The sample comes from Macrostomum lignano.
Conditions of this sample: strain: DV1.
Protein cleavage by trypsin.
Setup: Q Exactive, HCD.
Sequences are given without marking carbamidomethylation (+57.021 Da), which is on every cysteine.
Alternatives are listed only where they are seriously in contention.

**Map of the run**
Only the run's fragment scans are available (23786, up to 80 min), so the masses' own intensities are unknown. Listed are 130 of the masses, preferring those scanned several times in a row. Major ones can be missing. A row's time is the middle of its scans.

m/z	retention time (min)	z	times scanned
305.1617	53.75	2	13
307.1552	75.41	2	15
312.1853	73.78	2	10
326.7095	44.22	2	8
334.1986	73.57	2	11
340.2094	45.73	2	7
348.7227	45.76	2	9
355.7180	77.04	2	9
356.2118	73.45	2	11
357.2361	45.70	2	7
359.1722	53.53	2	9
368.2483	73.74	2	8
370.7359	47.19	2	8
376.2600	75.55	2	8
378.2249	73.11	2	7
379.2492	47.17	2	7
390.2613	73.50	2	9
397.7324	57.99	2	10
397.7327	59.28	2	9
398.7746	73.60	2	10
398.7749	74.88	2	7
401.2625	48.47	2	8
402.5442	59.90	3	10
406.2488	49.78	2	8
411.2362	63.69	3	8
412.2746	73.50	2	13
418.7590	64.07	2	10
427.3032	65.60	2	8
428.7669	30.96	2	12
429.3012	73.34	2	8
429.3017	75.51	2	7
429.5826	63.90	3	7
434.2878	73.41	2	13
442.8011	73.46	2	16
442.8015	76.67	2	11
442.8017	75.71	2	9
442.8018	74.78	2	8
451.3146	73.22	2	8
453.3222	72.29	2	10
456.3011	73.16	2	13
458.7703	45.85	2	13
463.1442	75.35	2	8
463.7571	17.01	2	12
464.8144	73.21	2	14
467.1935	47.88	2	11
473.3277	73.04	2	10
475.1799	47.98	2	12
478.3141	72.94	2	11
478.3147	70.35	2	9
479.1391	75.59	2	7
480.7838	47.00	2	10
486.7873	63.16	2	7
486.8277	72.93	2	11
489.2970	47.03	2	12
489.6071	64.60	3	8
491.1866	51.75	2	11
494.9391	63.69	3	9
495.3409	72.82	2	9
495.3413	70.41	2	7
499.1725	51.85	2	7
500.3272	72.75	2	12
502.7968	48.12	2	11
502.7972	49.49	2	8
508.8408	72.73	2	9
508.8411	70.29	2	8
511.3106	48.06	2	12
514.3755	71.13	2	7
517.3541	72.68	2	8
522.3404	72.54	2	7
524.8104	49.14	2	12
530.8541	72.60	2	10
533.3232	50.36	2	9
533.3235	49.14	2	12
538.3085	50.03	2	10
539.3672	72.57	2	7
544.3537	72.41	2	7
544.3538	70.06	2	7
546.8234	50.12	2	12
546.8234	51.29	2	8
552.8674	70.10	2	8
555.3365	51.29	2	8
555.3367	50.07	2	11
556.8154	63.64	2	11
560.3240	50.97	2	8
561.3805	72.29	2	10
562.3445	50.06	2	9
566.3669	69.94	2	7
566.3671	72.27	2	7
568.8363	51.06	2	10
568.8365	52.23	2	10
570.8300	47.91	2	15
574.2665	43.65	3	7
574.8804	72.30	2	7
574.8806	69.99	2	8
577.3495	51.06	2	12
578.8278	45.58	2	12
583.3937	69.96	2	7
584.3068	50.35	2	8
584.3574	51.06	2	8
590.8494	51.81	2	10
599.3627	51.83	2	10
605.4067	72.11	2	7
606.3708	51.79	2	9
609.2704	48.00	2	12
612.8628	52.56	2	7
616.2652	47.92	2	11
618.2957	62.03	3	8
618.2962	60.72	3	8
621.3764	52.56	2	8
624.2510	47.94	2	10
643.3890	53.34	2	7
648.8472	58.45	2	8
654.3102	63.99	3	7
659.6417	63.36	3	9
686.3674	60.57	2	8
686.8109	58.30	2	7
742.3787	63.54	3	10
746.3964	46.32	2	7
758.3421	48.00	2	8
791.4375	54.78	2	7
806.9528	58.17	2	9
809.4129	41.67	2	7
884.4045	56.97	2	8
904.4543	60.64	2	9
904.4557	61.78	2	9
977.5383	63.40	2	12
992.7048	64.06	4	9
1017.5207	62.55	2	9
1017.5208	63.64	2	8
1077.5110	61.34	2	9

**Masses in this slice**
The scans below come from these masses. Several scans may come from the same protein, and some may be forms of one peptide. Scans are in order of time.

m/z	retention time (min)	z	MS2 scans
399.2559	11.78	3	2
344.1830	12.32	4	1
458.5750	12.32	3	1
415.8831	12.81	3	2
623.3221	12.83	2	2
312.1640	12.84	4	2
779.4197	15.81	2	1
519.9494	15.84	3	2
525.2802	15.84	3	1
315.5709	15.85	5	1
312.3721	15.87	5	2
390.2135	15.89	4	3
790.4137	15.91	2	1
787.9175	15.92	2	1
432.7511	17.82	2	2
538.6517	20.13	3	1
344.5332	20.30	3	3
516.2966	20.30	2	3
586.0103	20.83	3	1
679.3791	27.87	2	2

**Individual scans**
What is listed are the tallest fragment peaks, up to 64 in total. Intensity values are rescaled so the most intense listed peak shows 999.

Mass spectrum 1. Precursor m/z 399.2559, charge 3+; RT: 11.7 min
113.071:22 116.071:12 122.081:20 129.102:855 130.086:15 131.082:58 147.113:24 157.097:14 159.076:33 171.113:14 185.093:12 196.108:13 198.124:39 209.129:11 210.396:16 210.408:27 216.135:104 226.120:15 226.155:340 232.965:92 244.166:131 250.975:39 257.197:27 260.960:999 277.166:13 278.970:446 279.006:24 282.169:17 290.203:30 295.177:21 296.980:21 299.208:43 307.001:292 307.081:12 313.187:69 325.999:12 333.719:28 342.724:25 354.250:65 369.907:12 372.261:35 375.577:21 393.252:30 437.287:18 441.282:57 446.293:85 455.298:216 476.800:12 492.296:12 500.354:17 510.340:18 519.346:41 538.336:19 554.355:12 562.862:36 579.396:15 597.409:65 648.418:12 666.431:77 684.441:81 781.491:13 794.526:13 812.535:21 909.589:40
Peak identities: 147.11 (y1 +K), 244.17 (y2 +P), 372.26 (y3 +K), 500.35 (y4 +K), 597.41 (y5 +P), 299.21 (y5++), 684.44 (y6 +S), 342.72 (y6++), 812.54 (y7 +K), 909.59 (y8 +P), 455.30 (y8++), 519.35 (y9++ +K), 562.86 (y10++ +S), 375.58 (y10+++), 159.08 (b2 +AS), 476.80 (b9++), 129.10 (y1-H2O), 130.09 (y1-NH3), 226.16 (y2-H2O), 354.25 (y3-H2O), 666.43 (y6-H2O), 333.72 (y6-H2O++), 794.53 (y7-H2O), 446.29 (y8-H2O++), 510.34 (y9-H2O++), 131.08 (a2), 393.25 (prec-H2O+++), 295.18 (internal-SKP-H2O), 313.19 (internal-SKP), 441.28 (internal-SKPK), 538.34 (internal-PKSPK)
Best candidate: ASKPKSPKKPK, 99%
Protein: H15 domain-containing protein (BOX15_Mlig032874g2, A0A267F665)

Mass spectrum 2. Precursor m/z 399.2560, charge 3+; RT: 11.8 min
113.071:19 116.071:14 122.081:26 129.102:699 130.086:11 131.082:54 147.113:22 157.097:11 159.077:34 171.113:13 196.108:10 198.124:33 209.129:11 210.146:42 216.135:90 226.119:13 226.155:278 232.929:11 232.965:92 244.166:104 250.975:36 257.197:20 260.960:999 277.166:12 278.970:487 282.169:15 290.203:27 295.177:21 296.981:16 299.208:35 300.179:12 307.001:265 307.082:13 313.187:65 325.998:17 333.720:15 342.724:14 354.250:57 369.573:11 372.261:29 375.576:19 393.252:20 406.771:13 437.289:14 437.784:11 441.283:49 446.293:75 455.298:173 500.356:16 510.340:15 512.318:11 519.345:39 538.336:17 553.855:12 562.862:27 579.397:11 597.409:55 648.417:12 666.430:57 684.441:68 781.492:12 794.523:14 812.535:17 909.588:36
The same precursor as scan 1 and at about the same time. Shared peaks include that scan's y6, y6++, y7, y8, y8++, y9++, y10++ and y10+++.
Peak identities: 147.11 (y1 +K), 244.17 (y2 +P), 372.26 (y3 +K), 500.36 (y4 +K), 597.41 (y5 +P), 299.21 (y5++), 684.44 (y6 +S), 342.72 (y6++), 812.54 (y7 +K), 406.77 (y7++), 909.59 (y8 +P), 455.30 (y8++), 519.35 (y9++ +K), 562.86 (y10++ +S), 375.58 (y10+++), 159.08 (b2 +AS), 512.32 (b5 +KPK), 300.18 (b6++ +S), 129.10 (y1-H2O), 130.09 (y1-NH3), 226.16 (y2-H2O), 354.25 (y3-H2O), 666.43 (y6-H2O), 333.72 (y6-H2O++), 794.52 (y7-H2O), 446.29 (y8-H2O++), 510.34 (y9-H2O++), 553.86 (y10-H2O++), 131.08 (a2), 393.25 (prec-H2O+++), 295.18 (internal-SKP-H2O), 313.19 (internal-SKP), 441.28 (internal-SKPK), 538.34 (internal-PKSPK)
Best candidate: ASKPKSPKKPK, 99%
Protein: H15 domain-containing protein (BOX15_Mlig032874g2, A0A267F665)

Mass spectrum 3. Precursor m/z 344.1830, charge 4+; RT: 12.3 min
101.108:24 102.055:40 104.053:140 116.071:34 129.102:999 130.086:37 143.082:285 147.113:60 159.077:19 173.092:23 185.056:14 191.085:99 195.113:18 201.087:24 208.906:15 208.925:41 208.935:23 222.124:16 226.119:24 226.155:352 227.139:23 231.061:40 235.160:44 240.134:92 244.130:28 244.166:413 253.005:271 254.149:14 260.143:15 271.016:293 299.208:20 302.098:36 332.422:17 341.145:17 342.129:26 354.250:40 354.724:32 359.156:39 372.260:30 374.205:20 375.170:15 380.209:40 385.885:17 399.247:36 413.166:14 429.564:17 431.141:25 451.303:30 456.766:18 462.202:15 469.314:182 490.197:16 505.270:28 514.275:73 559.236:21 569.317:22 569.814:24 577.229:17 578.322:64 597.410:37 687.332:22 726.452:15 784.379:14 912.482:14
Peak identities: 147.11 (y1 +K), 244.17 (y2 +P), 372.26 (y3 +K), 469.31 (y4 +P), 235.16 (y4++), 597.41 (y5 +K), 299.21 (y5++), 726.45 (y6 +E), 399.25 (y7++ +A), 456.77 (y8++ +D), 514.28 (y9++ +D), 578.32 (y10++ +K), 385.89 (y10+++), 429.56 (y11+++ +M), 462.20 (b4), 577.23 (b5 +D), 129.10 (y1-H2O), 130.09 (y1-NH3), 226.16 (y2-H2O), 227.14 (y2-NH3), 354.25 (y3-H2O), 451.30 (y4-H2O), 354.72 (y6-H2O++), 505.27 (y9-H2O++), 569.32 (y10-H2O++), 569.81 (y10-NH3++), 191.09 (a2), 302.10 (internal-DDA), 359.16 (internal-KDD), 375.17 (internal-MKD), 431.14 (internal-DDAE), 490.20 (internal-MKDD), 101.11 (K immonium), 102.06 (E immonium), 104.05 (M immonium)
Best candidate: SMKDDAEKPKPK, 99%
Protein: H15 domain-containing protein (BOX15_Mlig032874g2, A0A267F665)

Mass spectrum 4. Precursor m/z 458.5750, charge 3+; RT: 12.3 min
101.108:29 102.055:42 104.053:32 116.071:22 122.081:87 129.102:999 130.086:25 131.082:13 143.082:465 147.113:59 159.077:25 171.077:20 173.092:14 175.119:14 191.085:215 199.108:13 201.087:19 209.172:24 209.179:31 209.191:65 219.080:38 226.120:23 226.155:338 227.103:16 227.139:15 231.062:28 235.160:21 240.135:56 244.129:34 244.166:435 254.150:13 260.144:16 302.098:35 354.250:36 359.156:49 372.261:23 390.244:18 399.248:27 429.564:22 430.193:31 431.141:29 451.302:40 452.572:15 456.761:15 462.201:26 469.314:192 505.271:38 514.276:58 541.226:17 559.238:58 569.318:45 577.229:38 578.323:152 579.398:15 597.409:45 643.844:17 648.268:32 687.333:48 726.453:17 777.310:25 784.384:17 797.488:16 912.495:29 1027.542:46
The same neutral mass as scan 3, at another charge and at about the same time. The peaks in common include that scan's y4++, y5, y6, y7++, y8++, y9++, y10++ and y11+++.
Peak identities: 147.11 (y1 +K), 244.17 (y2 +P), 372.26 (y3 +K), 469.31 (y4 +P), 235.16 (y4++), 597.41 (y5 +K), 726.45 (y6 +E), 797.49 (y7 +A), 399.25 (y7++), 456.76 (y8++ +D), 1027.54 (y9 +D), 514.28 (y9++), 578.32 (y10++ +K), 643.84 (y11++ +M), 429.56 (y11+++), 219.08 (b2 +SM), 462.20 (b4 +KD), 577.23 (b5 +D), 648.27 (b6 +A), 777.31 (b7 +E), 129.10 (y1-H2O), 130.09 (y1-NH3), 226.16 (y2-H2O), 227.14 (y2-NH3), 354.25 (y3-H2O), 451.30 (y4-H2O), 390.24 (y7-H2O++), 505.27 (y9-H2O++), 569.32 (y10-H2O++), 191.09 (a2), 452.57 (prec-H2O+++), 302.10 (internal-DDA), 359.16 (internal-KDD), 430.19 (internal-KDDA), 431.14 (internal-DDAE), 101.11 (K immonium), 102.06 (E immonium), 104.05 (M immonium)
Best candidate: SMKDDAEKPKPK, 99%
Protein: H15 domain-containing protein (BOX15_Mlig032874g2, A0A267F665)

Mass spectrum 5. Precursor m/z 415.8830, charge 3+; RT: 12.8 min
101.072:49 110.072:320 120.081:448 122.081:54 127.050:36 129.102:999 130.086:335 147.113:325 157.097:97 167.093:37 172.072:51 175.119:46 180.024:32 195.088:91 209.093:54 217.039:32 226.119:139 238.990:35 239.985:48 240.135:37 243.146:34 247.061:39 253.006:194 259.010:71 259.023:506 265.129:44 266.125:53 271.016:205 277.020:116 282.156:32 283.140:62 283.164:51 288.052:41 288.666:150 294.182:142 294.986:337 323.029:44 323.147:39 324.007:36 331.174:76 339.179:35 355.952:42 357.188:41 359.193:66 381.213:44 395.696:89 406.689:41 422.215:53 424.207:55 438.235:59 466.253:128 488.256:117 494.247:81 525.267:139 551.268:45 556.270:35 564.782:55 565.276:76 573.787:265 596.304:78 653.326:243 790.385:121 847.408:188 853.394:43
Peak identities: 147.11 (y1 +K), 294.18 (y2 +F), 381.21 (y3 +S), 438.24 (y4 +G), 525.27 (y5 +S), 596.30 (y6 +A), 653.33 (y7 +G), 790.39 (y8 +H), 395.70 (y8++), 847.41 (y9 +G), 424.21 (y9++), 488.26 (y10++ +K), 573.79 (y12++ +GN), 157.10 (b2 +VG), 130.09 (y1-NH3), 564.78 (y12-H2O++), 565.28 (y12-NH3++), 129.10 (a2), 243.15 (a3), 167.09 (internal-GH-CO), 172.07 (internal-GN), 195.09 (internal-GH), 266.13 (internal-HGA), 323.15 (internal-GHGA), 357.19 (internal-GNKG), 110.07 (H immonium), 120.08 (F immonium)
Best candidate: VGNKGHGASGSFK, 99%
Protein: H15 domain-containing protein (BOX15_Mlig032874g2, A0A267F665)

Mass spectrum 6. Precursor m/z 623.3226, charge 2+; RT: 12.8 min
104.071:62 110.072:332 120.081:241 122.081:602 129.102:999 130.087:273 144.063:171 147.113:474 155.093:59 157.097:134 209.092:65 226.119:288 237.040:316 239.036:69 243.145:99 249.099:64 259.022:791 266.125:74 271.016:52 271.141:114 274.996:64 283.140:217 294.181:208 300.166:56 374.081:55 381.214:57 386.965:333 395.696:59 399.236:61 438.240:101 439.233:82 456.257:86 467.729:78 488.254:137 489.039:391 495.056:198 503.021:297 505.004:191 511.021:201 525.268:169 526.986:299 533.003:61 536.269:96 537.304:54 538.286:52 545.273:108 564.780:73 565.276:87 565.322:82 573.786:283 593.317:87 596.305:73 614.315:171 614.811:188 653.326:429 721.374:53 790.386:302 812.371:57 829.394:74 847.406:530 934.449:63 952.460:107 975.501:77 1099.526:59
The same neutral mass as scan 5, in a different charge state and at about the same time. Shared peaks include that scan's y5, y6, y7, y8, y8++, y9, y10++ and y12++.
Peak identities: 147.11 (y1 +K), 294.18 (y2 +F), 381.21 (y3 +S), 525.27 (y5 +SG), 596.31 (y6 +A), 653.33 (y7 +G), 790.39 (y8 +H), 395.70 (y8++), 847.41 (y9 +G), 975.50 (y10 +K), 488.25 (y10++), 545.27 (y11++ +N), 573.79 (y12++ +G), 157.10 (b2 +VG), 271.14 (b3 +N), 399.24 (b4 +K), 456.26 (b5 +G), 593.32 (b6 +H), 721.37 (b8 +GA), 952.46 (b11 +SGS), 1099.53 (b12 +F), 130.09 (y1-NH3), 829.39 (y9-H2O), 536.27 (y11-H2O++), 564.78 (y12-H2O++), 565.28 (y12-NH3++), 439.23 (b5-NH3), 934.45 (b11-H2O), 467.73 (b11-H2O++), 129.10 (a2), 243.15 (a3), 565.32 (a6), 614.32 (prec-H2O++), 614.81 (prec-NH3++), 266.13 (internal-HGA), 300.17 (internal-GNK), 110.07 (H immonium), 120.08 (F immonium)
Best candidate: VGNKGHGASGSFK, 99%
Protein: H15 domain-containing protein (BOX15_Mlig032874g2, A0A267F665)

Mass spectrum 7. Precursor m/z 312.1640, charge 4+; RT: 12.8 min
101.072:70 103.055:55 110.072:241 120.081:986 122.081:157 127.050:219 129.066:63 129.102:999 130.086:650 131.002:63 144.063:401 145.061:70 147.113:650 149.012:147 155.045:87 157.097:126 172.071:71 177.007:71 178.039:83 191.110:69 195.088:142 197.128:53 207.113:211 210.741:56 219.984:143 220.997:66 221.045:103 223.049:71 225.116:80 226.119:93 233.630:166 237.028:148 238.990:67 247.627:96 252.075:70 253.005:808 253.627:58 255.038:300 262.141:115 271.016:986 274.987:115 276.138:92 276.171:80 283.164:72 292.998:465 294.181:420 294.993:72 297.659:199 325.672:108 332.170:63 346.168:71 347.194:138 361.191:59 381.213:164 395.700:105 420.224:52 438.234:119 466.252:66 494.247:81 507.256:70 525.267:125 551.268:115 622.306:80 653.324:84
Same neutral mass as scan 5, in a different charge state and at about the same time. The peaks in common include scan 5's b2, y1, y2, y3, y4, y5, y7 and y8++.
Peak identities: 147.11 (y1 +K), 294.18 (y2 +F), 381.21 (y3 +S), 191.11 (y3++), 438.23 (y4 +G), 525.27 (y5 +S), 653.32 (y7 +GA), 395.70 (y8++ +H), 157.10 (b2 +VG), 325.67 (b7++), 361.19 (b8++ +A), 130.09 (y1-NH3), 276.17 (y2-H2O), 420.22 (y4-H2O), 507.26 (y5-H2O), 129.10 (a2), 101.07 (internal-GA-CO), 127.05 (internal-SG-H2O), 129.07 (internal-GA), 145.06 (internal-SG), 172.07 (internal-GN), 195.09 (internal-GH), 110.07 (H immonium), 120.08 (F immonium)
Best candidate: VGNKGHGASGSFK, 99%
Protein: H15 domain-containing protein (BOX15_Mlig032874g2, A0A267F665)

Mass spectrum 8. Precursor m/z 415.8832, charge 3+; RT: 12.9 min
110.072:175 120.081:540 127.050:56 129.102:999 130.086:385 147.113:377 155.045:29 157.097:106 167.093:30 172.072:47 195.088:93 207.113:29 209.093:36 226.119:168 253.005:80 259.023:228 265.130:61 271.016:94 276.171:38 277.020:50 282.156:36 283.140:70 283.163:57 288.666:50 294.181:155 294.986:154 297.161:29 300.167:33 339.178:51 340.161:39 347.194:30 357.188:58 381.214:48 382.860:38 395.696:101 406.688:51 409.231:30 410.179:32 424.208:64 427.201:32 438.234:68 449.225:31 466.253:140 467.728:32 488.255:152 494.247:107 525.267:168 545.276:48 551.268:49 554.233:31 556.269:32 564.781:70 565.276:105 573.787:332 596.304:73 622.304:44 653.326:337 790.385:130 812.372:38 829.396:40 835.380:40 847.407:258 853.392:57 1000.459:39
The same precursor as scan 5 and at about the same time. Shared peaks include that scan's y6, y7, y8, y8++, y9, y9++, y10++ and y12++.
Peak identities: 147.11 (y1 +K), 294.18 (y2 +F), 381.21 (y3 +S), 438.23 (y4 +G), 525.27 (y5 +S), 596.30 (y6 +A), 653.33 (y7 +G), 790.39 (y8 +H), 395.70 (y8++), 847.41 (y9 +G), 424.21 (y9++), 488.26 (y10++ +K), 545.28 (y11++ +N), 573.79 (y12++ +G), 382.86 (y12+++), 157.10 (b2 +VG), 297.16 (b6++), 130.09 (y1-NH3), 276.17 (y2-H2O), 829.40 (y9-H2O), 564.78 (y12-H2O++), 565.28 (y12-NH3++), 467.73 (b11-H2O++), 129.10 (a2), 167.09 (internal-GH-CO), 172.07 (internal-GN), 195.09 (internal-GH), 300.17 (internal-GNK), 357.19 (internal-GNKG), 110.07 (H immonium), 120.08 (F immonium)
Best candidate: VGNKGHGASGSFK, 99%
Protein: H15 domain-containing protein (BOX15_Mlig032874g2, A0A267F665)

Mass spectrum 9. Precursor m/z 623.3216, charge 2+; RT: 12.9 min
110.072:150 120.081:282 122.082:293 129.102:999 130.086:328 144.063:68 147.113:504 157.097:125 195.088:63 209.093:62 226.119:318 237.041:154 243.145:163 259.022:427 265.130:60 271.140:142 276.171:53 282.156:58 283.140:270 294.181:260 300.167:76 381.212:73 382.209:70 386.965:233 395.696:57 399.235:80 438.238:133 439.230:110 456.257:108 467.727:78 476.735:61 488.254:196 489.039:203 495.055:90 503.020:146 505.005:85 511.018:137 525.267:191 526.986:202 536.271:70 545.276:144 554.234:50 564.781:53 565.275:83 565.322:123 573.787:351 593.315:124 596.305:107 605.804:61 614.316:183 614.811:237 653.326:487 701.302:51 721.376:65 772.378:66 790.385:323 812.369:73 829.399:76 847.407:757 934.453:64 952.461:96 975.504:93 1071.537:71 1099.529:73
Same neutral mass as scan 8, in a different charge state and at about the same time. The peaks in common include that scan's y6, y7, y8, y8++, y9, y10++, y11++ and y12++.
Peak identities: 147.11 (y1 +K), 294.18 (y2 +F), 381.21 (y3 +S), 438.24 (y4 +G), 525.27 (y5 +S), 596.31 (y6 +A), 653.33 (y7 +G), 790.39 (y8 +H), 395.70 (y8++), 847.41 (y9 +G), 975.50 (y10 +K), 488.25 (y10++), 545.28 (y11++ +N), 573.79 (y12++ +G), 157.10 (b2 +VG), 271.14 (b3 +N), 399.24 (b4 +K), 456.26 (b5 +G), 593.32 (b6 +H), 721.38 (b8 +GA), 952.46 (b11 +SGS), 476.74 (b11++), 1099.53 (b12 +F), 130.09 (y1-NH3), 276.17 (y2-H2O), 772.38 (y8-H2O), 829.40 (y9-H2O), 1071.54 (y11-H2O), 536.27 (y11-H2O++), 564.78 (y12-H2O++), 565.28 (y12-NH3++), 382.21 (b4-NH3), 439.23 (b5-NH3), 934.45 (b11-H2O), 467.73 (b11-H2O++), 129.10 (a2), 243.15 (a3), 565.32 (a6), 614.32 (prec-H2O++), 614.81 (prec-NH3++), 195.09 (internal-GH), 300.17 (internal-GNK), 110.07 (H immonium), 120.08 (F immonium)
Best candidate: VGNKGHGASGSFK, 99%
Protein: H15 domain-containing protein (BOX15_Mlig032874g2, A0A267F665)

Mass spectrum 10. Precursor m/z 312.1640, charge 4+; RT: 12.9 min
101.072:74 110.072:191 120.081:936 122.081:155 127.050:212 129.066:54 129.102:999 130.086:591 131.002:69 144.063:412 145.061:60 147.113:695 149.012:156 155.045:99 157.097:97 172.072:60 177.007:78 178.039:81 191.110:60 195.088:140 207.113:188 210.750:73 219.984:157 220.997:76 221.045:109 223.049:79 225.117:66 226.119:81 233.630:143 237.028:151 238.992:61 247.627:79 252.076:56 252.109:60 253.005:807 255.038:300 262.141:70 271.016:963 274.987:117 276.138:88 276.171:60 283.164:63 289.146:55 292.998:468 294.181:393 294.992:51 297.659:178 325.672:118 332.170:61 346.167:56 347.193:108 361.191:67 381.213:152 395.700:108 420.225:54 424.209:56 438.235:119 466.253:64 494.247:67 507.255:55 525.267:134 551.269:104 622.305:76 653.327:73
Same precursor as scan 7 and at about the same time. Shared peaks include scan 7's y1, y2, y3, y3++, y4, y5, y7 and y8++.
Peak identities: 147.11 (y1 +K), 294.18 (y2 +F), 381.21 (y3 +S), 191.11 (y3++), 438.24 (y4 +G), 525.27 (y5 +S), 653.33 (y7 +GA), 395.70 (y8++ +H), 424.21 (y9++ +G), 157.10 (b2 +VG), 325.67 (b7++), 361.19 (b8++ +A), 289.15 (b10+++ +SG), 130.09 (y1-NH3), 276.17 (y2-H2O), 420.23 (y4-H2O), 507.26 (y5-H2O), 129.10 (a2), 101.07 (internal-GA-CO), 127.05 (internal-SG-H2O), 129.07 (internal-GA), 145.06 (internal-SG), 172.07 (internal-GN), 195.09 (internal-GH), 252.11 (internal-GHG), 110.07 (H immonium), 120.08 (F immonium)
Best candidate: VGNKGHGASGSFK, 99%
Protein: H15 domain-containing protein (BOX15_Mlig032874g2, A0A267F665)

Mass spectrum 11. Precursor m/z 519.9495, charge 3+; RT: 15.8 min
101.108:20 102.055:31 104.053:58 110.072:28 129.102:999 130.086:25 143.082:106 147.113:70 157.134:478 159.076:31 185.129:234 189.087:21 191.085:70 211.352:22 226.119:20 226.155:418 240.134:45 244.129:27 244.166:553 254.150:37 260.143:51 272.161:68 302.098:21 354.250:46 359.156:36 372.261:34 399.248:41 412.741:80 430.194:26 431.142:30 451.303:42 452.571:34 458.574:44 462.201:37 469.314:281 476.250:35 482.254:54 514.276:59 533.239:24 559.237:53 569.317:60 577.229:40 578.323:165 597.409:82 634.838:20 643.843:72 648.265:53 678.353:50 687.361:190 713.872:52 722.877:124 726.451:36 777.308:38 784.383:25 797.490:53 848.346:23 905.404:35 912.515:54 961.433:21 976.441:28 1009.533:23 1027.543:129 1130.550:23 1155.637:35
Relative to scan 4, the neutral mass is about 184.12 Da heavier. The peaks in common include scan 4's y5, y6, y7, y7++, y9, y9++, y10++ and y11++. Shifted by that mass: that scan's b7 to 961.43 (b9 here).
Peak identities: 147.11 (y1 +K), 244.17 (y2 +P), 372.26 (y3 +K), 469.31 (y4 +P), 597.41 (y5 +K), 726.45 (y6 +E), 797.49 (y7 +A), 399.25 (y7++), 912.52 (y8 +D), 1027.54 (y9 +D), 514.28 (y9++), 1155.64 (y10 +K), 578.32 (y10++), 643.84 (y11++ +M), 687.36 (y12++ +S), 458.57 (y12+++), 722.88 (y13++ +A), 482.25 (y13+++), 185.13 (b2 +LA), 272.16 (b3 +S), 961.43 (b9), 129.10 (y1-H2O), 130.09 (y1-NH3), 226.16 (y2-H2O), 354.25 (y3-H2O), 451.30 (y4-H2O), 1009.53 (y9-H2O), 569.32 (y10-H2O++), 634.84 (y11-H2O++), 678.35 (y12-H2O++), 713.87 (y13-H2O++), 254.15 (b3-H2O), 157.13 (a2), 159.08 (internal-AS), 244.13 (internal-KD), 260.14 (internal-MK), 302.10 (internal-DDA), 359.16 (internal-KDD), 430.19 (internal-KDDA), 431.14 (internal-DDAE), 462.20 (internal-SMKD), 101.11 (K immonium), 102.06 (E immonium), 104.05 (M immonium)
Best candidate: LASMKDDAEKPKPK, 99%
Protein: H15 domain-containing protein (BOX15_Mlig032874g2, A0A267F665)

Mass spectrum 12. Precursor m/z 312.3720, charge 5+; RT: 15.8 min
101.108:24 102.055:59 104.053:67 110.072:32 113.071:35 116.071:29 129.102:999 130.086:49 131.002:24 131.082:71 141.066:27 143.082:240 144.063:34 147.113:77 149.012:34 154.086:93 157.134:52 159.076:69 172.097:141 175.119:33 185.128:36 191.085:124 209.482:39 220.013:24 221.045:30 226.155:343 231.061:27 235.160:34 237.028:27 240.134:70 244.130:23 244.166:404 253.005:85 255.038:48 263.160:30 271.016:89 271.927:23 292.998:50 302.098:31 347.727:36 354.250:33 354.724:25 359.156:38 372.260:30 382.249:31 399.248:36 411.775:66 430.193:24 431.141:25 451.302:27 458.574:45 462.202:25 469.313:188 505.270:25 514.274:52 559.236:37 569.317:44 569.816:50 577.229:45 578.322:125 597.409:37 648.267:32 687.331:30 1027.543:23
The same neutral mass as scan 11, at another charge and at about the same time. Recurring here: scan 11's y3, y4, y5, y7++, y9, y9++, y10++ and y12+++.
Peak identities: 147.11 (y1 +K), 244.17 (y2 +P), 372.26 (y3 +K), 469.31 (y4 +P), 235.16 (y4++), 597.41 (y5 +K), 399.25 (y7++ +AE), 1027.54 (y9 +DD), 514.27 (y9++), 578.32 (y10++ +K), 458.57 (y12+++ +SM), 185.13 (b2 +LA), 129.10 (y1-H2O), 130.09 (y1-NH3), 226.16 (y2-H2O), 354.25 (y3-H2O), 451.30 (y4-H2O), 354.72 (y6-H2O++), 505.27 (y9-H2O++), 569.32 (y10-H2O++), 157.13 (a2), 302.10 (internal-DDA), 359.16 (internal-KDD), 430.19 (internal-KDDA), 431.14 (internal-DDAE), 462.20 (internal-SMKD), 101.11 (K immonium), 102.06 (E immonium), 104.05 (M immonium), 569.82 (y10-H2O++ 13C)
Best candidate: LASMKDDAEKPKPK, 99%
Protein: H15 domain-containing protein (BOX15_Mlig032874g2, A0A267F665)

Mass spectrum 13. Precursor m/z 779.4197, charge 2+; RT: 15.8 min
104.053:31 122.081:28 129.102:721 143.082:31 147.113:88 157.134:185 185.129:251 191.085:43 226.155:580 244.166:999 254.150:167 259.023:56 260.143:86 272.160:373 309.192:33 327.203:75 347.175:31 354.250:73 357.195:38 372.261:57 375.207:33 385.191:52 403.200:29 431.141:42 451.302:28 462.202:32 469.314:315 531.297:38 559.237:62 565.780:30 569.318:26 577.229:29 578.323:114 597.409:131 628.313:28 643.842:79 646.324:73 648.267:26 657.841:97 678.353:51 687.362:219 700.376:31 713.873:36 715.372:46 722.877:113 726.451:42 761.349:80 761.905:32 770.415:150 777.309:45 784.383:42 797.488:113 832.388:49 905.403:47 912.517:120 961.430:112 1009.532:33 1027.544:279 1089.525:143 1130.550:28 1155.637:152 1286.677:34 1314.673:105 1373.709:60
Same neutral mass as scan 12, in a different charge state and at about the same time. Recurring here: scan 12's b2, y1, y2, y3, y4, y5, y9 and y10++.
Peak identities: 147.11 (y1 +K), 244.17 (y2 +P), 372.26 (y3 +K), 469.31 (y4 +P), 597.41 (y5 +K), 726.45 (y6 +E), 797.49 (y7 +A), 912.52 (y8 +D), 1027.54 (y9 +D), 1155.64 (y10 +K), 578.32 (y10++), 1286.68 (y11 +M), 643.84 (y11++), 1373.71 (y12 +S), 687.36 (y12++), 722.88 (y13++ +A), 185.13 (b2 +LA), 272.16 (b3 +S), 403.20 (b4 +M), 531.30 (b5 +K), 646.32 (b6 +D), 761.35 (b7 +D), 832.39 (b8 +A), 961.43 (b9 +E), 1089.53 (b10 +K), 1314.67 (b12 +PK), 657.84 (b12++), 129.10 (y1-H2O), 226.16 (y2-H2O), 354.25 (y3-H2O), 451.30 (y4-H2O), 1009.53 (y9-H2O), 569.32 (y10-H2O++), 678.35 (y12-H2O++), 713.87 (y13-H2O++), 254.15 (b3-H2O), 385.19 (b4-H2O), 628.31 (b6-H2O), 157.13 (a2), 375.21 (a4), 770.42 (prec-H2O++), 260.14 (internal-MK), 347.18 (internal-SMK), 431.14 (internal-DDAE), 462.20 (internal-SMKD), 104.05 (M immonium)
Best candidate: LASMKDDAEKPKPK, 99%
Protein: H15 domain-containing protein (BOX15_Mlig032874g2, A0A267F665)

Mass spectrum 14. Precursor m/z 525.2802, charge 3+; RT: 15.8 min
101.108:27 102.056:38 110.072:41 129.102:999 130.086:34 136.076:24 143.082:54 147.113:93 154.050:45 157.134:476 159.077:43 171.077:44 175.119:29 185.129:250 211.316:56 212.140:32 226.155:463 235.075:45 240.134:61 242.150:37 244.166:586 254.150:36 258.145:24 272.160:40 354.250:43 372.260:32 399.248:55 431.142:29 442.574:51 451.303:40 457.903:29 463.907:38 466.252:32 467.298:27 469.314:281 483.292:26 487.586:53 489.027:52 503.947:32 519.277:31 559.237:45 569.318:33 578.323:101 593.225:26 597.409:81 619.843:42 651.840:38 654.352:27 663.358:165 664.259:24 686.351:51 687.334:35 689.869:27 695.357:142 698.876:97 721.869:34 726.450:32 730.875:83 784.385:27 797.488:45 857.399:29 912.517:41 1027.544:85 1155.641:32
Compared with scan 11, this peptide measures about 15.99 Da heavier. The peaks in common include that scan's y5, y6, y7, y7++, y8, y9, y10 and y10++. Shifted by that mass, divided by the ion's charge: that scan's y11++ to 651.84, y12++ to 695.36, y12+++ to 463.91, y13++ to 730.88, y13+++ to 487.59.
Peak identities: 147.11 (y1 +K), 244.17 (y2 +P), 372.26 (y3 +K), 469.31 (y4 +P), 597.41 (y5 +K), 726.45 (y6 +E), 797.49 (y7 +A), 399.25 (y7++), 912.52 (y8 +D), 1027.54 (y9 +D), 1155.64 (y10 +K), 578.32 (y10++), 651.84 (y11++ +M[+15.9949]), 695.36 (y12++ +S), 463.91 (y12+++), 730.88 (y13++ +A), 487.59 (y13+++), 185.13 (b2 +LA), 272.16 (b3 +S), 129.10 (y1-H2O), 130.09 (y1-NH3), 226.16 (y2-H2O), 354.25 (y3-H2O), 451.30 (y4-H2O), 569.32 (y10-H2O++), 619.84 (y11-CH4SO++), 663.36 (y12-CH4SO++), 686.35 (y12-H2O++), 698.88 (y13-CH4SO++), 721.87 (y13-H2O++), 254.15 (b3-H2O), 483.29 (b5-CH4SO), 784.39 (b8-CH4SO), 157.13 (a2), 503.95 (prec-CH4SO+++), 519.28 (prec-H2O+++), 159.08 (internal-AS), 235.08 (internal-SM[+15.9949]), 240.13 (internal-EK-H2O), 258.15 (internal-EK), 431.14 (internal-DDAE), 101.11 (K immonium), 102.06 (E immonium)
Best candidate: LASM[+15.9949]KDDAEKPKPK, 99%
Protein: H15 domain-containing protein (BOX15_Mlig032874g2, A0A267F665)

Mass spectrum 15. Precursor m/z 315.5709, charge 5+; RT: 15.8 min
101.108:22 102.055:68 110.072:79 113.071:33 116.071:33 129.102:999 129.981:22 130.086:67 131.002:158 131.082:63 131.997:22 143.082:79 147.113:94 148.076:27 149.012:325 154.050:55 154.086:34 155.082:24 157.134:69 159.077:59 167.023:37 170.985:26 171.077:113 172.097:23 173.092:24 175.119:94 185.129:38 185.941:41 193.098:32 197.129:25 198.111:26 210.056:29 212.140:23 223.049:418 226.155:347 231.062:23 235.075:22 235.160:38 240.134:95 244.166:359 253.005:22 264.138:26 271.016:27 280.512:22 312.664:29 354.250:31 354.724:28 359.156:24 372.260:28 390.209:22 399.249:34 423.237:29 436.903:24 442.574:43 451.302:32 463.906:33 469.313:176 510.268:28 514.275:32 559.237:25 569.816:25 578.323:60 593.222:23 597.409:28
The same neutral mass as scan 14, at another charge and at about the same time. Recurring here: that scan's y1, y2, y3, y4, y5, y7++, y10++ and y12+++.
Peak identities: 147.11 (y1 +K), 244.17 (y2 +P), 372.26 (y3 +K), 469.31 (y4 +P), 235.16 (y4++), 597.41 (y5 +K), 399.25 (y7++ +AE), 514.28 (y9++ +DD), 578.32 (y10++ +K), 463.91 (y12+++ +SM[+15.9949]), 185.13 (b2 +LA), 129.10 (y1-H2O), 130.09 (y1-NH3), 226.16 (y2-H2O), 354.25 (y3-H2O), 451.30 (y4-H2O), 354.72 (y6-H2O++), 157.13 (a2), 359.16 (internal-KDD), 101.11 (K immonium), 102.06 (E immonium)
Best candidate: LASM[+15.9949]KDDAEKPKPK, 99%
Protein: H15 domain-containing protein (BOX15_Mlig032874g2, A0A267F665)

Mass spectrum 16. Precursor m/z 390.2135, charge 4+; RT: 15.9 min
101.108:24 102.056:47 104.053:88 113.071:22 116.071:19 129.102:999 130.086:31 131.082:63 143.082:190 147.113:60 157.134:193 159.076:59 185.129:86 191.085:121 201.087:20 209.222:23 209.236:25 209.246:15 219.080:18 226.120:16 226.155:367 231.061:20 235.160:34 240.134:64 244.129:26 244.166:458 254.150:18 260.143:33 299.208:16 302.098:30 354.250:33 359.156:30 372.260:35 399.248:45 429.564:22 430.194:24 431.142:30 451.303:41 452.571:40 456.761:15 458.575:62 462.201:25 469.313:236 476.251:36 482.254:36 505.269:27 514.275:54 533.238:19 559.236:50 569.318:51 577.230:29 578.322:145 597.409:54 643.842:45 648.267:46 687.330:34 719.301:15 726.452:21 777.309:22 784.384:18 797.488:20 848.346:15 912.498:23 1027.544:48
Same neutral mass as scan 13, in a different charge state and at about the same time. Shared peaks include that scan's y3, y4, y5, y6, y7, y9, y10++ and y11++.
Peak identities: 147.11 (y1 +K), 244.17 (y2 +P), 372.26 (y3 +K), 469.31 (y4 +P), 235.16 (y4++), 597.41 (y5 +K), 299.21 (y5++), 726.45 (y6 +E), 797.49 (y7 +A), 399.25 (y7++), 456.76 (y8++ +D), 1027.54 (y9 +D), 514.28 (y9++), 578.32 (y10++ +K), 643.84 (y11++ +M), 429.56 (y11+++), 458.58 (y12+++ +S), 482.25 (y13+++ +A), 185.13 (b2 +LA), 129.10 (y1-H2O), 130.09 (y1-NH3), 226.16 (y2-H2O), 354.25 (y3-H2O), 451.30 (y4-H2O), 505.27 (y9-H2O++), 569.32 (y10-H2O++), 254.15 (b3-H2O), 157.13 (a2), 131.08 (internal-AS-CO), 159.08 (internal-AS), 191.09 (internal-SM-CO), 201.09 (internal-AE), 219.08 (internal-SM), 231.06 (internal-DD), 244.13 (internal-KD), 260.14 (internal-MK), 302.10 (internal-DDA), 359.16 (internal-KDD), 430.19 (internal-KDDA), 431.14 (internal-DDAE), 462.20 (internal-SMKD), 101.11 (K immonium), 102.06 (E immonium), 104.05 (M immonium)
Best candidate: LASMKDDAEKPKPK, 99%
Protein: H15 domain-containing protein (BOX15_Mlig032874g2, A0A267F665)

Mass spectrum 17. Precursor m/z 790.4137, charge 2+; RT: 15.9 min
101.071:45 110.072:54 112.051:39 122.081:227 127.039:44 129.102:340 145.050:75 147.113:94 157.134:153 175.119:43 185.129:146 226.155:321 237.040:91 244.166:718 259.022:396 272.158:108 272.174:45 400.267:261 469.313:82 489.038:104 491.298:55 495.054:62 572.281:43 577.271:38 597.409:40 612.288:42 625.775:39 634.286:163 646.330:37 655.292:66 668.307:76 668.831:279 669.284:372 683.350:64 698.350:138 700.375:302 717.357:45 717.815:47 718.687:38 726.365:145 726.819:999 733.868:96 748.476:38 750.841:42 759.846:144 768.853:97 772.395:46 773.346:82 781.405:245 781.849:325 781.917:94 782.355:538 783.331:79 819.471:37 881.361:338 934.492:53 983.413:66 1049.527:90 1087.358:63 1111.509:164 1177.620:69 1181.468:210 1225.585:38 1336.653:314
Compared with scan 11, this peptide measures about 21.99 Da heavier. Recurring here: scan 11's b2, b3, y1, y2, y4 and y5. Shifted by that mass, divided by the ion's charge: that scan's b9 to 983.41, y9 to 1049.53, y10 to 1177.62, y12++ to 698.35, y13++ to 733.87.
Peak identities: 147.11 (y1 +K), 244.17 (y2 +P), 469.31 (y4 +PK), 597.41 (y5 +K), 1049.53 (y9), 1177.62 (y10 +K), 698.35 (y12++ +SM), 733.87 (y13++ +A), 185.13 (b2 +LA), 272.16 (b3 +S), 668.31 (b6 +MKD[+21.9819]), 783.33 (b7 +D), 983.41 (b9 +AE), 1111.51 (b10 +K), 1336.65 (b12 +PK), 668.83 (b12++), 717.36 (b13++ +P), 129.10 (y1-H2O), 226.16 (y2-H2O), 157.13 (a2), 781.41 (prec-H2O++)
Best candidate: LASMKDDAEKPKPK + a sodium ion in place of a proton (+21.982 Da) (site open), 90%
Protein: H15 domain-containing protein (BOX15_Mlig032874g2, A0A267F665)

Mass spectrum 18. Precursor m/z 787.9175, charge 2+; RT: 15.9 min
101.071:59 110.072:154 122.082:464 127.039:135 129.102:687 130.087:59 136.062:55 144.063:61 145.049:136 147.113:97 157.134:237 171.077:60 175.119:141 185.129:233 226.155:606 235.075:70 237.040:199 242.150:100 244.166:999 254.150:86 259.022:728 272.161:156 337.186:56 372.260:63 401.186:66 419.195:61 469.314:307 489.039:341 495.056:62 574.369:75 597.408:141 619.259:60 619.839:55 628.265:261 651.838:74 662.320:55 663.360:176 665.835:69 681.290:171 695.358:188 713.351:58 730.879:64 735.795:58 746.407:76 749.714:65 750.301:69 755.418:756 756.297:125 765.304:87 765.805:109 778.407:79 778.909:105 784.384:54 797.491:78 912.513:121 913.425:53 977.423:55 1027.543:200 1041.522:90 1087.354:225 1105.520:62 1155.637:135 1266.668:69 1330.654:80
Peak identities: 147.11 (y1 +K), 244.17 (y2 +P), 372.26 (y3 +K), 469.31 (y4 +P), 597.41 (y5 +K), 797.49 (y7 +AE), 912.51 (y8 +D), 1027.54 (y9 +D), 1155.64 (y10 +K), 651.84 (y11++ +M[+15.9949]), 695.36 (y12++ +S), 730.88 (y13++ +A), 185.13 (b2 +LA), 272.16 (b3 +S), 419.20 (b4 +M[+15.9949]), 662.32 (b6 +KD), 977.42 (b9 +DAE), 1105.52 (b10 +K), 1330.65 (b12 +PK), 665.84 (b12++), 129.10 (y1-H2O), 130.09 (y1-NH3), 226.16 (y2-H2O), 619.84 (y11-CH4SO++), 663.36 (y12-CH4SO++), 254.15 (b3-H2O), 401.19 (b4-H2O), 713.35 (b7-CH4SO), 784.38 (b8-CH4SO), 913.43 (b9-CH4SO), 1041.52 (b10-CH4SO), 1266.67 (b12-CH4SO), 157.13 (a2), 755.42 (prec-CH4SO++), 778.41 (prec-H2O++), 778.91 (prec-NH3++)
Best candidate: LASM[+15.9949]KDDAEKPKPK with an M+1 precursor, 99%
Protein: H15 domain-containing protein (BOX15_Mlig032874g2, A0A267F665)

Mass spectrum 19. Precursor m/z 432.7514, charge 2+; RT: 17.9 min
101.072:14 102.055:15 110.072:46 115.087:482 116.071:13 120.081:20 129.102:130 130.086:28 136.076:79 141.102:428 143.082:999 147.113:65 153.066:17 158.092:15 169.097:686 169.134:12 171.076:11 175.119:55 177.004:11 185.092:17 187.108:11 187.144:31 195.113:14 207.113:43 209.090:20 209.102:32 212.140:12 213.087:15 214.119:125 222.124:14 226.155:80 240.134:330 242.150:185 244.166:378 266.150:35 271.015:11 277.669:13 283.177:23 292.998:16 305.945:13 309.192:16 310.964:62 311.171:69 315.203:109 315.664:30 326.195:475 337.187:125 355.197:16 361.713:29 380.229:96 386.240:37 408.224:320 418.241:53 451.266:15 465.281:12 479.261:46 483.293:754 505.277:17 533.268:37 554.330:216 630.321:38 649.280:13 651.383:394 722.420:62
Peak identities: 147.11 (y1 +K), 244.17 (y2 +P), 315.20 (y3 +A), 386.24 (y4 +A), 483.29 (y5 +P), 242.15 (y5++), 554.33 (y6 +A), 277.67 (y6++), 651.38 (y7 +P), 326.20 (y7++), 722.42 (y8 +A), 361.71 (y8++), 143.08 (b2 +AA), 214.12 (b3 +A), 311.17 (b4 +P), 479.26 (b6 +AP), 129.10 (y1-H2O), 130.09 (y1-NH3), 226.16 (y2-H2O), 115.09 (a2), 283.18 (a4), 451.27 (a6), 141.10 (internal-AP-CO), 169.10 (internal-AP), 240.13 (internal-AAP), 266.15 (internal-PAP), 337.19 (internal-APAP), 408.22 (internal-PAPAA), 505.28 (internal-PAPAAP)
Best candidate: AAAPAPAAPK, 99%
Protein: H15 domain-containing protein (BOX15_Mlig032874g2, A0A267F665)

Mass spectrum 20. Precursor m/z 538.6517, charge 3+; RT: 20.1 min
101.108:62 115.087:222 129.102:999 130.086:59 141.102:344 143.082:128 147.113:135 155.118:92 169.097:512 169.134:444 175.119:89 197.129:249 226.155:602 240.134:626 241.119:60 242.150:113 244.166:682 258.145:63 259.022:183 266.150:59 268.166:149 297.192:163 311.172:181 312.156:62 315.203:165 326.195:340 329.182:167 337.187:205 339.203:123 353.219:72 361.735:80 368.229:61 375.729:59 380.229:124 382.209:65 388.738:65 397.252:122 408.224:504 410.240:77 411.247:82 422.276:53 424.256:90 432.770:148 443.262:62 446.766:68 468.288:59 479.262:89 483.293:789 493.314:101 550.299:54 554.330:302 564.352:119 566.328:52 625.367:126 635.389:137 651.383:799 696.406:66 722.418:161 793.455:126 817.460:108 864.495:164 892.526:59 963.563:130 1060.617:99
Relative to scan 19, the neutral mass is about 749.45 Da heavier. Shared peaks include that scan's y1, y2, y3, y5, y5++ and y8. Moved by the same mass: scan 19's b2 to 892.53 (b9 here), b3 to 963.56 (b10 here), b4 to 1060.62 (b11 here).
Peak identities: 147.11 (y1 +K), 244.17 (y2 +P), 315.20 (y3 +A), 483.29 (y5 +PA), 242.15 (y5++), 722.42 (y8 +APA), 793.46 (y9 +A), 864.50 (y10 +A), 258.15 (b2 +KE), 329.18 (b3 +A), 554.33 (b5 +PK), 651.38 (b6 +P), 326.20 (b6++), 375.73 (b7++ +V), 411.25 (b8++ +A), 892.53 (b9 +A), 446.77 (b9++), 963.56 (b10 +A), 1060.62 (b11 +P), 566.33 (b12++ +A), 129.10 (y1-H2O), 130.09 (y1-NH3), 226.16 (y2-H2O), 297.19 (y3-H2O), 368.23 (y4-H2O), 240.13 (b2-H2O), 241.12 (b2-NH3), 311.17 (b3-H2O), 312.16 (b3-NH3), 408.22 (b4-H2O), 101.11 (a1), 115.09 (internal-AA-CO), 141.10 (internal-AP-CO), 143.08 (internal-AA), 169.10 (internal-AP), 169.13 (internal-PV-CO), 197.13 (internal-PV), 266.15 (internal-PAP), 268.17 (internal-PVA), 337.19 (internal-APAP), 339.20 (internal-PVAA), 410.24 (internal-PVAAA), 422.28 (internal-PKPV), 493.31 (internal-PKPVA), 564.35 (internal-PKPVAA)
Best candidate: KEAPKPVAAAPAPAAPK, 99%
Protein: H15 domain-containing protein (BOX15_Mlig032874g2, A0A267F665)

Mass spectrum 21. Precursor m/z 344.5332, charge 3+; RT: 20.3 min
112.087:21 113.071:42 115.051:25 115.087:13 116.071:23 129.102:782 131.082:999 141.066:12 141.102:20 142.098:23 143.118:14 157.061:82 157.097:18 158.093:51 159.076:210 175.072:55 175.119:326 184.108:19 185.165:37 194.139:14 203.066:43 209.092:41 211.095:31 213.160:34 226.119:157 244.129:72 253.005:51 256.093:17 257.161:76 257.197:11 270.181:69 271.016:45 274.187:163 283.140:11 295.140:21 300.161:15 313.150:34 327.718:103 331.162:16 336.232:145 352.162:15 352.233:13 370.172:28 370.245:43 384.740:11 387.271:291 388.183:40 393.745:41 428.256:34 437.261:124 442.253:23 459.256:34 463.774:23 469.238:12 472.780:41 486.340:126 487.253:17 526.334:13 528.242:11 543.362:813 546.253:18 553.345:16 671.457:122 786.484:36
Peak identities: 175.12 (y1 +R), 274.19 (y2 +V), 387.27 (y3 +L), 194.14 (y3++), 486.34 (y4 +V), 543.36 (y5 +G), 671.46 (y6 +K), 336.23 (y6++), 786.48 (y7 +D), 393.75 (y7++), 437.26 (y8++ +S), 472.78 (y9++ +A), 159.08 (b2 +SA), 546.25 (b6), 158.09 (y1-NH3), 257.16 (y2-NH3), 370.25 (y3-NH3), 526.33 (y5-NH3), 327.72 (y6-NH3++), 384.74 (y7-H2O++), 428.26 (y8-H2O++), 463.77 (y9-H2O++), 141.07 (b2-H2O), 528.24 (b6-H2O), 131.08 (a2), 129.10 (internal-GV-CO), 157.10 (internal-GV), 175.07 (internal-SD-CO), 185.17 (internal-VL-CO), 203.07 (internal-SD), 213.16 (internal-VL), 244.13 (internal-DK), 270.18 (internal-GVL), 313.15 (internal-SDK-H2O), 331.16 (internal-SDK), 388.18 (internal-SDKG), 112.09 (R-NH3 immonium)
Best candidate: SASDKGVLVR, 99%
Protein: H15 domain-containing protein (BOX15_Mlig032874g2, A0A267F665)

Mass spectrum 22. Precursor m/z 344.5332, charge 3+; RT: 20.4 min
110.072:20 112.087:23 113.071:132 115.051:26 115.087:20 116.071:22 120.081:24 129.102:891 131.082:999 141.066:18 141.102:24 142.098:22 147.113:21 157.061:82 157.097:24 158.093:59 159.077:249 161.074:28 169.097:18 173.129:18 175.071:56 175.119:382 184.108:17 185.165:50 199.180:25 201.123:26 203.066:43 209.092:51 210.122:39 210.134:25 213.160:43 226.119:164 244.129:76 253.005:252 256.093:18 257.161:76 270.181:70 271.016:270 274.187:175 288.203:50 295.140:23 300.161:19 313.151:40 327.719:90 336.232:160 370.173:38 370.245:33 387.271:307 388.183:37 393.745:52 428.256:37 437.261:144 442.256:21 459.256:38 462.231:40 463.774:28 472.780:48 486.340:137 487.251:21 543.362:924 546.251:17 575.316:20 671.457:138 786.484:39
The same precursor as scan 21 and at about the same time. Shared peaks include that scan's y4, y5, y6, y6++, y7, y7++, y8++ and y9++.
Peak identities: 175.12 (y1 +R), 274.19 (y2 +V), 387.27 (y3 +L), 486.34 (y4 +V), 543.36 (y5 +G), 671.46 (y6 +K), 336.23 (y6++), 786.48 (y7 +D), 393.75 (y7++), 437.26 (y8++ +S), 472.78 (y9++ +A), 159.08 (b2 +SA), 546.25 (b6), 158.09 (y1-NH3), 257.16 (y2-NH3), 370.25 (y3-NH3), 327.72 (y6-NH3++), 428.26 (y8-H2O++), 463.77 (y9-H2O++), 141.07 (b2-H2O), 131.08 (a2), 129.10 (internal-GV-CO), 157.10 (internal-GV), 175.07 (internal-SD-CO), 185.17 (internal-VL-CO), 203.07 (internal-SD), 213.16 (internal-VL), 244.13 (internal-DK), 270.18 (internal-GVL), 388.18 (internal-SDKG), 112.09 (R-NH3 immonium)
Best candidate: SASDKGVLVR, 99%
Protein: H15 domain-containing protein (BOX15_Mlig032874g2, A0A267F665)

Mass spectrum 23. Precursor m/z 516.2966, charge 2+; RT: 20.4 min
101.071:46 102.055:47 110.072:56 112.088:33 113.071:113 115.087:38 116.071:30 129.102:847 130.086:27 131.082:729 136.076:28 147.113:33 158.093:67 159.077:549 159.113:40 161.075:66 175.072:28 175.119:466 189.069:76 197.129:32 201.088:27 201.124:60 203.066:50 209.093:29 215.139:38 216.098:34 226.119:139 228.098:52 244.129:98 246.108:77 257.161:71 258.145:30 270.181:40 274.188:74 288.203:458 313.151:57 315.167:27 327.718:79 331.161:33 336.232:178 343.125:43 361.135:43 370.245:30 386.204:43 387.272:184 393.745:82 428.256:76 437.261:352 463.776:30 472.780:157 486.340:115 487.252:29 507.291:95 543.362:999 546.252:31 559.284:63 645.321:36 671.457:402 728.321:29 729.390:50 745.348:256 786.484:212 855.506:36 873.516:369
The same neutral mass as scan 21, in a different charge state and at about the same time. Shared peaks include scan 21's y4, y5, y6, y6++, y7, y7++, y8++ and y9++.
Peak identities: 175.12 (y1 +R), 274.19 (y2 +V), 387.27 (y3 +L), 486.34 (y4 +V), 543.36 (y5 +G), 671.46 (y6 +K), 336.23 (y6++), 786.48 (y7 +D), 393.75 (y7++), 873.52 (y8 +S), 437.26 (y8++), 472.78 (y9++ +A), 159.08 (b2 +SA), 246.11 (b3 +S), 361.14 (b4 +D), 546.25 (b6 +KG), 645.32 (b7 +V), 158.09 (y1-NH3), 257.16 (y2-NH3), 370.25 (y3-NH3), 327.72 (y6-NH3++), 855.51 (y8-H2O), 428.26 (y8-H2O++), 463.78 (y9-H2O++), 228.10 (b3-H2O), 343.13 (b4-H2O), 131.08 (a2), 507.29 (prec-H2O++), 175.07 (internal-SD-CO), 203.07 (internal-SD), 244.13 (internal-DK), 270.18 (internal-GVL), 313.15 (internal-SDK-H2O), 331.16 (internal-SDK), 112.09 (R-NH3 immonium)
Best candidate: SASDKGVLVR, 99%
Protein: H15 domain-containing protein (BOX15_Mlig032874g2, A0A267F665)

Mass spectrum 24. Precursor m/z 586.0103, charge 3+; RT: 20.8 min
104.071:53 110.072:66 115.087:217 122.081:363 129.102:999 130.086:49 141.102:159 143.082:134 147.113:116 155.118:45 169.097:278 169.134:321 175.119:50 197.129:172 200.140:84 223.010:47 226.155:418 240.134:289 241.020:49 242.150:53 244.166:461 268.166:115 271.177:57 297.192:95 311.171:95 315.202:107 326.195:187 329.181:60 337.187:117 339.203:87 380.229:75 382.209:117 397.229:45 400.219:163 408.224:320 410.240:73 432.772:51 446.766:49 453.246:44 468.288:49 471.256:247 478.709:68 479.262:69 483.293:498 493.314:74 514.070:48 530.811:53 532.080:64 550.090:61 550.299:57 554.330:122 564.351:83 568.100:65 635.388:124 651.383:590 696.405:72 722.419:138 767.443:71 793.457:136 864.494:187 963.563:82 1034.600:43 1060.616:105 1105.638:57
Against scan 20, the neutral mass is about 142.08 Da heavier. Recurring here: that scan's y1, y2, y3, y5, y5++, y8 and y10. Shifted by that mass, divided by the ion's charge: scan 20's b2 to 400.22 (b4 here), b3 to 471.26 (b5 here), b5 to 696.41 (b7 here), b6 to 793.46 (b8 here), b6++ to 397.23 (b8++ here).
Peak identities: 147.11 (y1 +K), 244.17 (y2 +P), 315.20 (y3 +A), 483.29 (y5 +PA), 242.15 (y5++), 554.33 (y6 +A), 651.38 (y7 +P), 326.20 (y7++), 722.42 (y8 +A), 864.49 (y10 +AA), 1060.62 (y12 +PV), 530.81 (y12++), 143.08 (b2 +AA), 271.18 (b3 +K), 400.22 (b4 +E), 471.26 (b5 +A), 696.41 (b7 +PK), 793.46 (b8 +P), 397.23 (b8++), 446.77 (b9++ +V), 963.56 (b10 +A), 1034.60 (b11 +A), 1105.64 (b12 +A), 129.10 (y1-H2O), 130.09 (y1-NH3), 226.16 (y2-H2O), 297.19 (y3-H2O), 382.21 (b4-H2O), 453.25 (b5-H2O), 550.30 (b6-H2O), 115.09 (a2), 141.10 (internal-AP-CO), 169.10 (internal-AP), 169.13 (internal-PV-CO), 197.13 (internal-PV), 200.14 (internal-AK), 240.13 (internal-AAP), 268.17 (internal-PVA), 311.17 (internal-AAAP), 329.18 (internal-AKE), 337.19 (internal-APAP), 339.20 (internal-PVAA), 408.22 (internal-PAPAA), 410.24 (internal-PVAAA), 493.31 (internal-PKPVA), 564.35 (internal-PKPVAA)
Best candidate: AAKEAPKPVAAAPAPAAPK, 99%
Protein: H15 domain-containing protein (BOX15_Mlig032874g2, A0A267F665)

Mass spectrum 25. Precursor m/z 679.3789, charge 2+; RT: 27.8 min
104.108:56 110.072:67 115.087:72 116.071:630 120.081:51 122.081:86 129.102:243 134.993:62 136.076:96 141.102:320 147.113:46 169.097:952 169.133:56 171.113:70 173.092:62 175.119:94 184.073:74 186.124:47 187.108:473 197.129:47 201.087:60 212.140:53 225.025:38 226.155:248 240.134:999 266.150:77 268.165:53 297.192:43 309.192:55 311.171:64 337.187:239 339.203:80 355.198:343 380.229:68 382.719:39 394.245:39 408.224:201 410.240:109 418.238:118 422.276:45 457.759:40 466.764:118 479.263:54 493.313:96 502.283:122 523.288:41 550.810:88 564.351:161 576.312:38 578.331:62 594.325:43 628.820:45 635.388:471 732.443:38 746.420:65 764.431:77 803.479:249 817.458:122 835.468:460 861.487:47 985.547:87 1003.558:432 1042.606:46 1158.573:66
Peak identities: 116.07 (y1 +P), 187.11 (y2 +A), 355.20 (y4 +PA), 594.33 (y7 +APA), 201.09 (b2 +EA), 523.29 (b5 +PKP), 764.43 (b8 +VAA), 382.72 (b8++), 835.47 (b9 +A), 418.24 (b9++), 466.76 (b10++ +P), 1003.56 (b11 +A), 502.28 (b11++), 550.81 (b12++ +P), 169.10 (y2-H2O), 240.13 (y3-H2O), 337.19 (y4-H2O), 408.22 (b4-H2O), 746.42 (b8-H2O), 817.46 (b9-H2O), 457.76 (b10-H2O++), 985.55 (b11-H2O), 173.09 (a2), 266.15 (internal-PAP), 268.17 (internal-PVA), 297.19 (internal-APK), 311.17 (internal-AAAP), 339.20 (internal-PVAA), 394.25 (internal-APKP), 410.24 (internal-PVAAA), 422.28 (internal-PKPV), 493.31 (internal-PKPVA), 564.35 (internal-PKPVAA)
Best candidate: EAPKPVAAAPAPAAP, 99%
Protein: H15 domain-containing protein (BOX15_Mlig032874g2, A0A267F665)

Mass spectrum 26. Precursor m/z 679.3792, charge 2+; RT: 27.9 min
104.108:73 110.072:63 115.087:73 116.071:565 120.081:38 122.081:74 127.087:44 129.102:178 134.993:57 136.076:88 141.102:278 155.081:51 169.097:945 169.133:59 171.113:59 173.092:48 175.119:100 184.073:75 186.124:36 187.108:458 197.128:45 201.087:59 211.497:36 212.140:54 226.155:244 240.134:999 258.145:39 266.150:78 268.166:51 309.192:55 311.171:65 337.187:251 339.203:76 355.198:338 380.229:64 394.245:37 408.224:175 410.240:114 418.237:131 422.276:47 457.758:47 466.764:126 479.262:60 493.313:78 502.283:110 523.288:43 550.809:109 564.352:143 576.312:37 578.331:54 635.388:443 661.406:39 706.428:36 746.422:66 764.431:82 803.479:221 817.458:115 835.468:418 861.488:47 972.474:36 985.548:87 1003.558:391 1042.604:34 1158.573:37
Same precursor as scan 25 and at about the same time. Shared peaks include that scan's b9++, b10++, b11, b11++, b12++, y1, y2 and y4.
Peak identities: 116.07 (y1 +P), 187.11 (y2 +A), 258.15 (y3 +A), 355.20 (y4 +P), 201.09 (b2 +EA), 523.29 (b5 +PKP), 764.43 (b8 +VAA), 835.47 (b9 +A), 418.24 (b9++), 466.76 (b10++ +P), 1003.56 (b11 +A), 502.28 (b11++), 550.81 (b12++ +P), 169.10 (y2-H2O), 240.13 (y3-H2O), 337.19 (y4-H2O), 408.22 (b4-H2O), 746.42 (b8-H2O), 817.46 (b9-H2O), 457.76 (b10-H2O++), 985.55 (b11-H2O), 173.09 (a2), 266.15 (internal-PAP), 268.17 (internal-PVA), 311.17 (internal-AAAP), 339.20 (internal-PVAA), 394.25 (internal-APKP), 410.24 (internal-PVAAA), 422.28 (internal-PKPV), 493.31 (internal-PKPVA), 564.35 (internal-PKPVAA)
Best candidate: EAPKPVAAAPAPAAP, 99%
Protein: H15 domain-containing protein (BOX15_Mlig032874g2, A0A267F665)

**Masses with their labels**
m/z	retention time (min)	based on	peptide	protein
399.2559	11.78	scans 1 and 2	ASKPKSPKKPK	H15 domain-containing protein (A0A267F665)
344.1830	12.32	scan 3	SMKDDAEKPKPK	H15 domain-containing protein (A0A267F665)
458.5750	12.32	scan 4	SMKDDAEKPKPK	H15 domain-containing protein (A0A267F665)
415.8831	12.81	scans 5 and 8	VGNKGHGASGSFK	H15 domain-containing protein (A0A267F665)
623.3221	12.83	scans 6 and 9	VGNKGHGASGSFK	H15 domain-containing protein (A0A267F665)
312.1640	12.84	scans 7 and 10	VGNKGHGASGSFK	H15 domain-containing protein (A0A267F665)
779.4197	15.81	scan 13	LASMKDDAEKPKPK	H15 domain-containing protein (A0A267F665)
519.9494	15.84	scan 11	LASMKDDAEKPKPK	H15 domain-containing protein (A0A267F665)
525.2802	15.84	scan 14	LASM[+15.9949]KDDAEKPKPK	H15 domain-containing protein (A0A267F665)
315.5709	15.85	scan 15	LASM[+15.9949]KDDAEKPKPK	H15 domain-containing protein (A0A267F665)
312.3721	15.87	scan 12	LASMKDDAEKPKPK	H15 domain-containing protein (A0A267F665)
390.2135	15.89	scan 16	LASMKDDAEKPKPK	H15 domain-containing protein (A0A267F665)
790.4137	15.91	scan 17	LASMKDDAEKPKPK + a sodium ion in place of a proton (+21.982 Da) (site open)	H15 domain-containing protein (A0A267F665)
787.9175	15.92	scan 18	LASM[+15.9949]KDDAEKPKPK with an M+1 precursor	H15 domain-containing protein (A0A267F665)
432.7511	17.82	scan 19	AAAPAPAAPK	H15 domain-containing protein (A0A267F665)
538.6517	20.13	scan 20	KEAPKPVAAAPAPAAPK	H15 domain-containing protein (A0A267F665)
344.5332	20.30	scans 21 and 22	SASDKGVLVR	H15 domain-containing protein (A0A267F665)
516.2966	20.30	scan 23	SASDKGVLVR	H15 domain-containing protein (A0A267F665)
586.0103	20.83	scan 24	AAKEAPKPVAAAPAPAAPK	H15 domain-containing protein (A0A267F665)
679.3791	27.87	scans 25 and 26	EAPKPVAAAPAPAAP	H15 domain-containing protein (A0A267F665)

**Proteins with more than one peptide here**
- Scans 1, 2, 3, 4, 5, 6, 7, 8, 9, 10, 11, 12, 13, 14, 15, 16, 17, 18, 19, 20, 21, 22, 23, 24, 25 and 26: 9 peptides of H15 domain-containing protein (BOX15_Mlig032874g2, A0A267F665). These scans cover residues 79-115, 158-176 and 191-201 of its 219 residues.